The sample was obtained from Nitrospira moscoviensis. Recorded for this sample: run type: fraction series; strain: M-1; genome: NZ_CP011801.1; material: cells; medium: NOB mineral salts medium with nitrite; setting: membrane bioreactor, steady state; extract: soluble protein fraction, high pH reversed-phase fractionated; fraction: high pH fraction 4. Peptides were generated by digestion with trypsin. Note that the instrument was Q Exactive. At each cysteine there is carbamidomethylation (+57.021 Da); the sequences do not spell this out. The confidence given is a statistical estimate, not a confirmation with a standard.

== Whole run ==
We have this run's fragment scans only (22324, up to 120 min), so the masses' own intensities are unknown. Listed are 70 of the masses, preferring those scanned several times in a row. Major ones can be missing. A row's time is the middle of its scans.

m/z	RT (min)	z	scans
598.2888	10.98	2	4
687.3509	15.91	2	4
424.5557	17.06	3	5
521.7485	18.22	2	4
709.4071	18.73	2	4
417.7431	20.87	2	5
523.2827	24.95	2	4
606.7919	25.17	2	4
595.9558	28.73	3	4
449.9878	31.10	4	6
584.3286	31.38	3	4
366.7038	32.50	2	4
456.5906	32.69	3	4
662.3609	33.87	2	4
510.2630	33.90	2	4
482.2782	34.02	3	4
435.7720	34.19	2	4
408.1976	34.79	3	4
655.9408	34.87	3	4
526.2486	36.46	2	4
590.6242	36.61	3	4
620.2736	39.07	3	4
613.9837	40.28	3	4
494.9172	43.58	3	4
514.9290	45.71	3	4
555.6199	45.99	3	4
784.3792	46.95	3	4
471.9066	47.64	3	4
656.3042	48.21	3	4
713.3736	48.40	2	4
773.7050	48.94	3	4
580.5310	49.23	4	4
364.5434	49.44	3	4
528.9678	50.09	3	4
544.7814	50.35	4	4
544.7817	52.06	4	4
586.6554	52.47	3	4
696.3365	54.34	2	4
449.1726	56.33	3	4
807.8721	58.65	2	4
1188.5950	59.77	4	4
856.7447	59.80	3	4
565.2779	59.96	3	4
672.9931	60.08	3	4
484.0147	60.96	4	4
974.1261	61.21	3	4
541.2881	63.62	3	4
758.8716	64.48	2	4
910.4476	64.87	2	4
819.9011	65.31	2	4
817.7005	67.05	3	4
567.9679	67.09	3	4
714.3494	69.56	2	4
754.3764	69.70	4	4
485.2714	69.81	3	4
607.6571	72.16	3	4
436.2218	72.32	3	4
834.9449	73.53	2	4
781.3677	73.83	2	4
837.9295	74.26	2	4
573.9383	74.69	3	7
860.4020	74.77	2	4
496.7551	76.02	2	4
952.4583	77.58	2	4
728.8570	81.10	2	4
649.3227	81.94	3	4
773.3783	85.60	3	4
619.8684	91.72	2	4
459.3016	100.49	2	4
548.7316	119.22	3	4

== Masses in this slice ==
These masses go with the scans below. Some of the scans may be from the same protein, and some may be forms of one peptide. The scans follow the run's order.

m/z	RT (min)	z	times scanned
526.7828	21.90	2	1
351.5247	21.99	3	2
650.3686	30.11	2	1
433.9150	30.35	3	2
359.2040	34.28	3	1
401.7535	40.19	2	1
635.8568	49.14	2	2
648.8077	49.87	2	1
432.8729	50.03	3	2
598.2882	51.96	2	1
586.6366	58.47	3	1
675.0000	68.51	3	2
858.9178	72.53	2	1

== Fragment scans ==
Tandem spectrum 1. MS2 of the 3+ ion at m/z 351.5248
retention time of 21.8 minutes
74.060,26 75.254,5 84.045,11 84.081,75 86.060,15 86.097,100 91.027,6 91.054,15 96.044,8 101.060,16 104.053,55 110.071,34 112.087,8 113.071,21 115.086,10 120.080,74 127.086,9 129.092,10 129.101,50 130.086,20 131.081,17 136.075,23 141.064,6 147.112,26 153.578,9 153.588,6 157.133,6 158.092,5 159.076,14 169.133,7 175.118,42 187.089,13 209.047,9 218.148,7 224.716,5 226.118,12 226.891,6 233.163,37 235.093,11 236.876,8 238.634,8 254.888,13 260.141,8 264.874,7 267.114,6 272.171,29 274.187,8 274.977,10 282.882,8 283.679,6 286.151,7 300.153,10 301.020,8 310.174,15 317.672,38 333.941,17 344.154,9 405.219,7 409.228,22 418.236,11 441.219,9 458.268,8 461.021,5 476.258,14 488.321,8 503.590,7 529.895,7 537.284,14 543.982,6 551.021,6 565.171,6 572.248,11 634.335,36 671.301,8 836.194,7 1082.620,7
Assignments:
y1+ 175.118
y2+ 272.171
y3+ 409.228
y4+ 537.284
y5+ 634.335
y5++ 317.672
b2+ 159.076
y1-NH3+ 158.092
b2-H2O+ 141.064
a2+ 131.081
int. IPQH 476.258
imm(T) 74.060
imm(Q-NH3) 84.045
imm(L/I) 86.097
imm(H) 110.071
imm(R-NH3) 112.087
imm(F) 120.080
Matches:
  GTFIPQHPR [99%]
Source protein: Chromosome partition protein Smc (smc, A0A0K2G869)

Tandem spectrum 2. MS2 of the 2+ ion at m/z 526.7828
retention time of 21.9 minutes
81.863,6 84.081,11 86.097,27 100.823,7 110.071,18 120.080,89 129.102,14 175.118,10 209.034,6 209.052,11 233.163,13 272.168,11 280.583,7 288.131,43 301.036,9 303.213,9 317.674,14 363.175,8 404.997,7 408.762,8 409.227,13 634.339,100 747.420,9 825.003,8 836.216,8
Same neutral mass as scan 1, in a different charge state and at about the same time. Recurring here: that scan's y1+, y2+, y3+, y5+ and y5++.
Assignments:
y1+ 175.118
y2+ 272.168
y3+ 409.227
y5+ 634.339
y5++ 317.674
y6+ 747.420
b3-H2O+ 288.131
int. PQH 363.175
imm(L/I) 86.097
imm(H) 110.071
imm(F) 120.080
Matches:
  GTFIPQHPR [99%]
Source protein: Chromosome partition protein Smc (smc, A0A0K2G869)

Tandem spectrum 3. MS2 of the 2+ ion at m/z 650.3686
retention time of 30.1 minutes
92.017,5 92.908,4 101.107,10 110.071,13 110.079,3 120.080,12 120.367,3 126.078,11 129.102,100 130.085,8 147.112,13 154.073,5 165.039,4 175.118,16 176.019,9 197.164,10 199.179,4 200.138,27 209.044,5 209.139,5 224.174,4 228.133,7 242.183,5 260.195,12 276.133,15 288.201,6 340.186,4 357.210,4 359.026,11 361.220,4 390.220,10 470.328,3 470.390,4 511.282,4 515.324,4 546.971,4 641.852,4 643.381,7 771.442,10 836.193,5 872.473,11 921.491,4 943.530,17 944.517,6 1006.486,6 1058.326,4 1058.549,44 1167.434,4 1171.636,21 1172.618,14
Assignments:
y1+ 175.118
y2+ 288.201
y4+ 515.324
y5+ 643.381
y6+ 771.442
y7+ 872.473
y8+ 943.530
y9+ 1058.549
y10+ 1171.636
b2+ 242.183
b3+ 357.210
b2-H2O+ 224.174
b3-NH3+ 340.186
b5-H2O+ 511.282
a1+ 101.107
parent-NH3++ 641.852
Matches:
  KLDATQQNLLR [99%]
Source protein: Chromosome partition protein Smc (smc, A0A0K2G869)

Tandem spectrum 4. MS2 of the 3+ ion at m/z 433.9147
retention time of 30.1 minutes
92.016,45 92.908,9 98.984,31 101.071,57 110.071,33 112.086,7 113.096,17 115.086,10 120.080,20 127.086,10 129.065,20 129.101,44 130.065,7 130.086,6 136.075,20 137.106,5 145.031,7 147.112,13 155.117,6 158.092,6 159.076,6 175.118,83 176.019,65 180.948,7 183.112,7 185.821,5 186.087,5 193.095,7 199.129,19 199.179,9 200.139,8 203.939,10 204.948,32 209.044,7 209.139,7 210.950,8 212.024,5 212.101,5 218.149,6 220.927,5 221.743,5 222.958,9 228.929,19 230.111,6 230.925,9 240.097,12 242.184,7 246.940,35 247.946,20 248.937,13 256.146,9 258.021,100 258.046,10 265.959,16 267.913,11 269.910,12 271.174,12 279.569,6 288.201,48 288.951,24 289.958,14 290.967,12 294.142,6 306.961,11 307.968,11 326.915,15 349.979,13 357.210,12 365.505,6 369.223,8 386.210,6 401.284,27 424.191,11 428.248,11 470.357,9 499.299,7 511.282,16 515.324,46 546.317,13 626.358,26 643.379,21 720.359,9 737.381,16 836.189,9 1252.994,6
Same neutral mass as scan 3, in a different charge state and at about the same time. Recurring here: scan 3's b2+, b3+, y1+, y2+, y4+ and y5+.
Assignments:
y1+ 175.118
y2+ 288.201
y3+ 401.284
y4+ 515.324
y5+ 643.379
b2+ 242.184
b3+ 357.210
b4+ 428.248
y1-NH3+ 158.092
y2-NH3+ 271.174
y5-NH3+ 626.358
b5-H2O+ 511.282
b5-H2O++ 256.146
imm(Q) 101.071
imm(R-NH3) 112.086
Matches:
  KLDATQQNLLR [99%]
Source protein: Chromosome partition protein Smc (smc, A0A0K2G869)

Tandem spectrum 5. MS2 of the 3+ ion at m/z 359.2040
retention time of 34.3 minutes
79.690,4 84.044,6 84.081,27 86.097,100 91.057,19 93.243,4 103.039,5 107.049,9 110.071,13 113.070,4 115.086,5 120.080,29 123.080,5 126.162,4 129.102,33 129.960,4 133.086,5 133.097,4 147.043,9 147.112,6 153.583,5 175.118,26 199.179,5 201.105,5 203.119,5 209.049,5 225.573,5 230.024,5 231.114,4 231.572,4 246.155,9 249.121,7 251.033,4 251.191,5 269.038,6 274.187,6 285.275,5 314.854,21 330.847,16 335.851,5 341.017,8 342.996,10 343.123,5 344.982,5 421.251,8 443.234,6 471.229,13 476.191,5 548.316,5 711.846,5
Assignments:
y1+ 175.118
y2+ 274.187
y3+ 421.251
b5+ 471.229
a5+ 443.234
imm(L/I) 86.097
imm(F) 120.080
Matches:
  GRDAALAFVR [55%]
  none of these [45%]
Source protein: Peptidase M24 (NITMOv2_0188, A0A0K2G6Q5), if the peptide is right

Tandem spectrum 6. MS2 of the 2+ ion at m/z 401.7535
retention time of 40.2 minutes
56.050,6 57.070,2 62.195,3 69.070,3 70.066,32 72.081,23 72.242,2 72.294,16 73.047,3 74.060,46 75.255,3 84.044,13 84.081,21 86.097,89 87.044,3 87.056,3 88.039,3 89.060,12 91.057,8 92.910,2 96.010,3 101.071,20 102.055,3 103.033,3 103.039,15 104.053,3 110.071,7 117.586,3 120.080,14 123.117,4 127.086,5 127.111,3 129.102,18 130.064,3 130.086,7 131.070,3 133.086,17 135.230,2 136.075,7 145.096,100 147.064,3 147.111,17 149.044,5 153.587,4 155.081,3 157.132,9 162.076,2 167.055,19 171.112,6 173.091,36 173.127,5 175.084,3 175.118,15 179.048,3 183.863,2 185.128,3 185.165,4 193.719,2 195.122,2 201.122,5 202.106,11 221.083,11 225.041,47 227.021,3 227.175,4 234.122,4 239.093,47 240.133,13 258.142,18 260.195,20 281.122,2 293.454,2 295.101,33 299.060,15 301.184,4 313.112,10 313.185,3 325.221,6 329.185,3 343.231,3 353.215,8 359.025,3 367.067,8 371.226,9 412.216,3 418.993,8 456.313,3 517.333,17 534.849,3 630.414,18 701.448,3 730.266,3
Assignments:
y1+ 147.111
y2+ 260.195
y5+ 517.333
y6+ 630.414
y7+ 701.448
b2+ 173.091
y1-H2O+ 129.102
y1-NH3+ 130.086
b2-H2O+ 155.081
b5-H2O+ 412.216
a1+ 74.060
a2+ 145.096
int. LGS-H2O 240.133
int. LGS 258.142
int. LGSI 371.226
imm(K-NH3) 84.081
imm(L/I) 86.097
Matches:
  TALGSILK [99%]
Source protein: Peptidase M24 (NITMOv2_0188, A0A0K2G6Q5)

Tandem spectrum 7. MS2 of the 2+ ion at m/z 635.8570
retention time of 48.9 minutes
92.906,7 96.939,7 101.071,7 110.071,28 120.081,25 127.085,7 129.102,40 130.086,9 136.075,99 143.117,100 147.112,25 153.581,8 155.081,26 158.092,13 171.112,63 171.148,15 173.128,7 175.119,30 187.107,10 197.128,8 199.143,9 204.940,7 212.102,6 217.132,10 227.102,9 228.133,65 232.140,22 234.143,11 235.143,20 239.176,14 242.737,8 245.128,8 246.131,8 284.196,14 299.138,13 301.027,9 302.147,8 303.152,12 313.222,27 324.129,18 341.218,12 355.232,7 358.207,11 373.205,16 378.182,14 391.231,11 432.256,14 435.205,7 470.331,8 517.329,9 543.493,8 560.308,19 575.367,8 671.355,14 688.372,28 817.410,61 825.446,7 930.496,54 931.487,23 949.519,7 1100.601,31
Assignments:
y1+ 175.119
y2+ 232.140
y4+ 432.256
y5+ 560.308
y6+ 688.372
y7+ 817.410
y8+ 930.496
y10+ 1100.601
b2+ 171.112
b3+ 228.133
b4+ 341.218
y1-NH3+ 158.092
y6-NH3+ 671.355
a2+ 143.117
a4+ 313.222
int. GLL 284.196
imm(Q) 101.071
Matches:
  AVGLLEQQSLGR [99%]
Source protein: Chromosome partition protein Smc (smc, A0A0K2G869)

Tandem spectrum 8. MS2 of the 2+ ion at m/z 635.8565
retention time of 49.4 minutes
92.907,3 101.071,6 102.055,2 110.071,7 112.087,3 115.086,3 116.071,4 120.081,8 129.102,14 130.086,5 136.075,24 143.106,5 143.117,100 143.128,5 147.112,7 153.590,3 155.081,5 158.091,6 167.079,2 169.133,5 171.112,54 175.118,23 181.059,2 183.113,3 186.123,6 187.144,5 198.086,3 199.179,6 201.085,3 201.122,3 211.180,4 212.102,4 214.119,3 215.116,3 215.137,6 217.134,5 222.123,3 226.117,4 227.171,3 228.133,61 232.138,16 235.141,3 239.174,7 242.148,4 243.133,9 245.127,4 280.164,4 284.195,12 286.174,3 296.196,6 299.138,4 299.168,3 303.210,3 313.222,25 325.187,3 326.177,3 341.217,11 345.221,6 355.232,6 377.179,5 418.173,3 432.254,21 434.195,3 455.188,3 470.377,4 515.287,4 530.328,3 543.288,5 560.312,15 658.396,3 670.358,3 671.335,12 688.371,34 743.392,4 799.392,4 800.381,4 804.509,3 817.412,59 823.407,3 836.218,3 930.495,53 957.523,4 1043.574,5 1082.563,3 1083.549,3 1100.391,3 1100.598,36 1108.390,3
Same precursor as scan 7 and at about the same time. The peaks in common include scan 7's y1+, y2+, y4+, y5+, y6+, y7+, y8+ and y10+.
Assignments:
y1+ 175.118
y2+ 232.138
y3+ 345.221
y4+ 432.254
y5+ 560.312
y6+ 688.371
y7+ 817.412
y8+ 930.495
y9+ 1043.574
y10+ 1100.598
b2+ 171.112
b3+ 228.133
b4+ 341.217
y1-NH3+ 158.091
y5-NH3+ 543.288
y6-H2O+ 670.358
y7-NH3+ 800.381
a2+ 143.117
a4+ 313.222
int. SL-H2O 183.113
int. SL 201.122
int. LE-CO 215.137
int. LE 243.133
int. GLL 284.195
imm(Q) 101.071
imm(E) 102.055
imm(R-NH3) 112.087
Matches:
  AVGLLEQQSLGR [99%]
Source protein: Chromosome partition protein Smc (smc, A0A0K2G869)

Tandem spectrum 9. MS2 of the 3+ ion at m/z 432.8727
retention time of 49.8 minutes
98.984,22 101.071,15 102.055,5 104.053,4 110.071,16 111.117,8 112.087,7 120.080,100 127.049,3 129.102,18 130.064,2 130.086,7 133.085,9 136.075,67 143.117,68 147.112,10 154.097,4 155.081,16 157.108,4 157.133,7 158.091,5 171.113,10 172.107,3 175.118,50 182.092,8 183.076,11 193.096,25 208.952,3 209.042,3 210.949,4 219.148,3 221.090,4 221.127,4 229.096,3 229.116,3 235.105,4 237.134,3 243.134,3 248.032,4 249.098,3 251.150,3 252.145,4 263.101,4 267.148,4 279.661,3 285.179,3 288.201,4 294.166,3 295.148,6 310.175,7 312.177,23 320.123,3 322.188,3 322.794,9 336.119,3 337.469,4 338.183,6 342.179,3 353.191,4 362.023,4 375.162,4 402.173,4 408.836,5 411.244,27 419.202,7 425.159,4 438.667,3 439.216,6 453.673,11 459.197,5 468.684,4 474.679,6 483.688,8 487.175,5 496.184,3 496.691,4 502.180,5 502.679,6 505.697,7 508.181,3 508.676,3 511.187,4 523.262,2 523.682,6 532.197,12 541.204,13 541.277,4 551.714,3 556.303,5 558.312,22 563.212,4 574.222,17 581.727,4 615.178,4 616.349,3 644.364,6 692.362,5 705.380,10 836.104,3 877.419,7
Assignments:
y1+ 175.118
y2+ 312.177
y3+ 411.244
y4+ 558.312
y4++ 279.661
y5+ 705.380
y5++ 353.191
y7+ 877.419
y7++ 439.216
y1-H2O+ 157.108
y1-NH3+ 158.091
y2-H2O+ 294.166
y2-NH3+ 295.148
b2-H2O+ 182.092
b2-NH3+ 183.076
b4-H2O+ 402.173
b5-H2O+ 459.197
b6-H2O+ 574.222
a1+ 101.071
a2+ 172.107
int. GY-CO 193.096
int. GY 221.090
int. DF-CO 235.105
int. VH 237.134
int. DF 263.101
int. GDF 320.123
int. YGD 336.119
imm(H) 110.071
imm(R-NH3) 112.087
imm(F) 120.080
imm(Y) 136.075
Matches:
  QAGYGDFFVHR [99%]
Source protein: Peptidase M24 (NITMOv2_0188, A0A0K2G6Q5)

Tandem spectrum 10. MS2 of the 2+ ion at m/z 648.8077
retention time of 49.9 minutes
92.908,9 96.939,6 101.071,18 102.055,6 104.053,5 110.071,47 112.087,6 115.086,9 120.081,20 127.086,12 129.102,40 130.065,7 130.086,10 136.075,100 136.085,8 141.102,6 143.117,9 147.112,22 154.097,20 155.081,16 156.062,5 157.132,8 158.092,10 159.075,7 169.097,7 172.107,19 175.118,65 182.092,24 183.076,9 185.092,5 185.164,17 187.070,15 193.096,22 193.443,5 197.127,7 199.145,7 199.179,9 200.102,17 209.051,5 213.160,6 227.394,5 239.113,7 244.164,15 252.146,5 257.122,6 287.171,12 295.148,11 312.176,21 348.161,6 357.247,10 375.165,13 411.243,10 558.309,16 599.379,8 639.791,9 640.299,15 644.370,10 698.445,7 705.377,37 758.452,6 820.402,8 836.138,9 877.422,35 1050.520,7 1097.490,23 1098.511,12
Same neutral mass as scan 9, at another charge and at about the same time. The peaks in common include that scan's y1+, y2+, y3+, y4+, y5+ and y7+.
Assignments:
y1+ 175.118
y2+ 312.176
y3+ 411.243
y4+ 558.309
y5+ 705.377
y6+ 820.402
y7+ 877.422
b2+ 200.102
b3+ 257.122
y1-NH3+ 158.092
y2-NH3+ 295.148
b2-H2O+ 182.092
b2-NH3+ 183.076
b3-H2O+ 239.113
a1+ 101.071
a2+ 172.107
parent-H2O++ 639.791
parent-NH3++ 640.299
imm(H) 110.071
imm(R-NH3) 112.087
imm(F) 120.081
imm(Y) 136.075
Matches:
  QAGYGDFFVHR [99%]
Source protein: Peptidase M24 (NITMOv2_0188, A0A0K2G6Q5)

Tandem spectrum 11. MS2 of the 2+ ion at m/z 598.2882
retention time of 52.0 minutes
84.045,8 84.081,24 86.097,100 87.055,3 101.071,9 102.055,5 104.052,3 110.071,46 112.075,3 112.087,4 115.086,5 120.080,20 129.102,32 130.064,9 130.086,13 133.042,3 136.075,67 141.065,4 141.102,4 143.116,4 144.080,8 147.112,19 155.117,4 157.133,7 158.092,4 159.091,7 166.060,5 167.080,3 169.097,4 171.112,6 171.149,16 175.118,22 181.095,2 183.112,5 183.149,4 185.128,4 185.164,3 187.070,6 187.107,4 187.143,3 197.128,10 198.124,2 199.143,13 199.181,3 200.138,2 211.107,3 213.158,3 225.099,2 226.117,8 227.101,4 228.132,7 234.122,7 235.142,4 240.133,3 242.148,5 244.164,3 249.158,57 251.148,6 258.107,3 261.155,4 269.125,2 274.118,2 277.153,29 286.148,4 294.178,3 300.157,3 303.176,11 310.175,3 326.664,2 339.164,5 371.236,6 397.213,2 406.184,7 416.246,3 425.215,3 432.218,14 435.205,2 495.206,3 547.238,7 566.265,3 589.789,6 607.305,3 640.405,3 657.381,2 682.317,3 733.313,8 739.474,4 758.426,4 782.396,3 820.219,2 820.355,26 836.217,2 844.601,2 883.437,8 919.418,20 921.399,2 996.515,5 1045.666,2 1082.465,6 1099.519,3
Assignments:
y1+ 175.118
y2+ 303.176
y3+ 432.218
y4+ 547.238
y5+ 733.313
y6+ 820.355
y7+ 919.418
b2+ 277.153
y1-NH3+ 158.092
y2-NH3+ 286.148
a2+ 249.158
int. VS-H2O 169.097
int. VS 187.107
int. EQ 258.107
int. SW 274.118
imm(E-H2O) 84.045
imm(L/I) 86.097
imm(Q) 101.071
imm(E) 102.055
imm(R-NH3) 112.087
imm(Y) 136.075
imm(W) 159.091
Matches:
  LYVSWDEQR [99%]
Source protein: Peptidase M24 (NITMOv2_0188, A0A0K2G6Q5)

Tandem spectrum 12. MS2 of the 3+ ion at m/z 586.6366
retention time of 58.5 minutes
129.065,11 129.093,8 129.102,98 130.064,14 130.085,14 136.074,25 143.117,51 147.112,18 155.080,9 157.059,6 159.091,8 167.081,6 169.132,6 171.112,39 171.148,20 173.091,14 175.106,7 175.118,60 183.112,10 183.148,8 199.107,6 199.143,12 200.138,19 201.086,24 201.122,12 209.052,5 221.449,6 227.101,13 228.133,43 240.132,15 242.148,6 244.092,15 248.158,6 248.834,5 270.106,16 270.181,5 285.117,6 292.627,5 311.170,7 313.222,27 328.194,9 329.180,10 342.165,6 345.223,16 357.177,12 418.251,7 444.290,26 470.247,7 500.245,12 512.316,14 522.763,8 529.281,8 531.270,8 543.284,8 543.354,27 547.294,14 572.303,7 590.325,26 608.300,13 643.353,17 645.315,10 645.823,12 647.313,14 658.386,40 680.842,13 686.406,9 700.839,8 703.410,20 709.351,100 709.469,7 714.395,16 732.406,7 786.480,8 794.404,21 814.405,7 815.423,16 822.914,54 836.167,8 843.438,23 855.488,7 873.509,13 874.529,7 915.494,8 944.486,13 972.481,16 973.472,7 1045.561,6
Assignments:
y1+ 175.118
y3+ 418.251
y4+ 547.294
y9++ 531.270
y12++ 680.842
y13++ 709.351
y15++ 794.404
y16++ 822.914
b2+ 171.112
b3+ 228.133
y4-H2O+ 529.281
y7-H2O+ 814.405
y13-NH3++ 700.839
a2+ 143.117
a3+ 200.138
int. IGA 242.148
int. GAD 244.092
int. DIQ 357.177
Matches:
  LGGIGADIQTGLDESRR [90%]
Source protein: Chromosome partition protein Smc (smc, A0A0K2G869)
Probable second peptide in the scan: IRELMAEEKDVVGLR, 3+, precursor 586.66. Ions: y3+ 345.223, y4+ 444.290, b4+ 512.316, y5+ 543.354, b5+ 643.353, y6+ 658.386, b6+ 714.395, y7+ 786.480, b7+ 843.438, b8+ 972.481

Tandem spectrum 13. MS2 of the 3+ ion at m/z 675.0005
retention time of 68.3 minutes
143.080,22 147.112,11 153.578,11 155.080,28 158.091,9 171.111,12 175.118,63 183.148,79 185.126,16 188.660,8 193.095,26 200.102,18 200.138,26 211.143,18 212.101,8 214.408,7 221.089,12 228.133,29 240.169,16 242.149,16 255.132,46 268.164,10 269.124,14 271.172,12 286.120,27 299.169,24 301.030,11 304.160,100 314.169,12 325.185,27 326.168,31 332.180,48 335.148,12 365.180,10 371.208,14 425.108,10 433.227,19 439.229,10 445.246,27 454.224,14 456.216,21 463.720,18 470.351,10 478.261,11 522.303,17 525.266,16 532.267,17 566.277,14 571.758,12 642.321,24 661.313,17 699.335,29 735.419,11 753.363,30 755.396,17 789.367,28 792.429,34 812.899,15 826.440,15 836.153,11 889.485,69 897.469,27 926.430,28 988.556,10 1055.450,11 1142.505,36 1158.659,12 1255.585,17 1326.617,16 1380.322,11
Assignments:
y1+ 175.118
y2+ 304.160
y4+ 532.267
y5+ 661.313
y6+ 789.367
y7+ 926.430
y7++ 463.720
y9+ 1142.505
y9++ 571.758
y10+ 1255.585
y11+ 1326.617
y12++ 699.335
y14++ 812.899
b3+ 286.120
y1-NH3+ 158.091
int. GPI 268.164
int. NLA 299.169
int. PIN 325.185
Matches:
  MGPINLAAISEHQELDER [99%]
Source protein: Chromosome partition protein Smc (smc, A0A0K2G869)

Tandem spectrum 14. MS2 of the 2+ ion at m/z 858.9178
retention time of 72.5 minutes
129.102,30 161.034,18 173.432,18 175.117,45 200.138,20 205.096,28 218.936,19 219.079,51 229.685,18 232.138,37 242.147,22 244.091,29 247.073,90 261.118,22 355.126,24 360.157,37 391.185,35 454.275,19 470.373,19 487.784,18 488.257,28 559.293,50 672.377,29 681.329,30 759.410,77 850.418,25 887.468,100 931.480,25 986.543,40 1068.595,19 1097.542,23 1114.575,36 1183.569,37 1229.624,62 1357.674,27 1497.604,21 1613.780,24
Assignments:
y1+ 175.117
y2+ 232.138
y4+ 488.257
y5+ 559.293
y6+ 672.377
y7+ 759.410
y8+ 887.468
y9+ 986.543
y11+ 1229.624
y12+ 1357.674
b2+ 247.073
b3+ 360.157
a2+ 219.079
int. LQ 242.147
int. QD 244.091
Matches:
  DMLQDQVQSLAQQGR [99%]
Source protein: Chromosome partition protein Smc (smc, A0A0K2G869)

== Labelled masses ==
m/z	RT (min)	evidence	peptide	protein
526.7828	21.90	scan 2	GTFIPQHPR	smc
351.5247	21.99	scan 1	GTFIPQHPR	smc
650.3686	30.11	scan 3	KLDATQQNLLR	smc
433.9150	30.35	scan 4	KLDATQQNLLR	smc
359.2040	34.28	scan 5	GRDAALAFVR (uncertain)	Peptidase M24 (A0A0K2G6Q5), if the peptide is right
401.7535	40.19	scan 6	TALGSILK	Peptidase M24 (A0A0K2G6Q5)
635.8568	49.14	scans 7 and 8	AVGLLEQQSLGR	smc
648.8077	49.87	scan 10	QAGYGDFFVHR	Peptidase M24 (A0A0K2G6Q5)
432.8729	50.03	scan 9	QAGYGDFFVHR	Peptidase M24 (A0A0K2G6Q5)
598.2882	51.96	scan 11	LYVSWDEQR	Peptidase M24 (A0A0K2G6Q5)
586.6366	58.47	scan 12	LGGIGADIQTGLDESRR	smc
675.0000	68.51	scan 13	MGPINLAAISEHQELDER	smc
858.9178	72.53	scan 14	DMLQDQVQSLAQQGR	smc

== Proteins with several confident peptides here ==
- Scans 1, 2, 3, 4, 7, 8, 12, 13 and 14: 6 peptides of Chromosome partition protein Smc (smc, A0A0K2G869). These scans cover residues 191-201, 574-594, 718-732, 766-782 and 1020-1037 of its 1228 residues.
- Scans 6, 9, 10 and 11: 3 peptides of Peptidase M24 (NITMOv2_0188, A0A0K2G6Q5). These scans cover residues 88-104 and 318-328 of its 403 residues. Scan 5 may belong here too.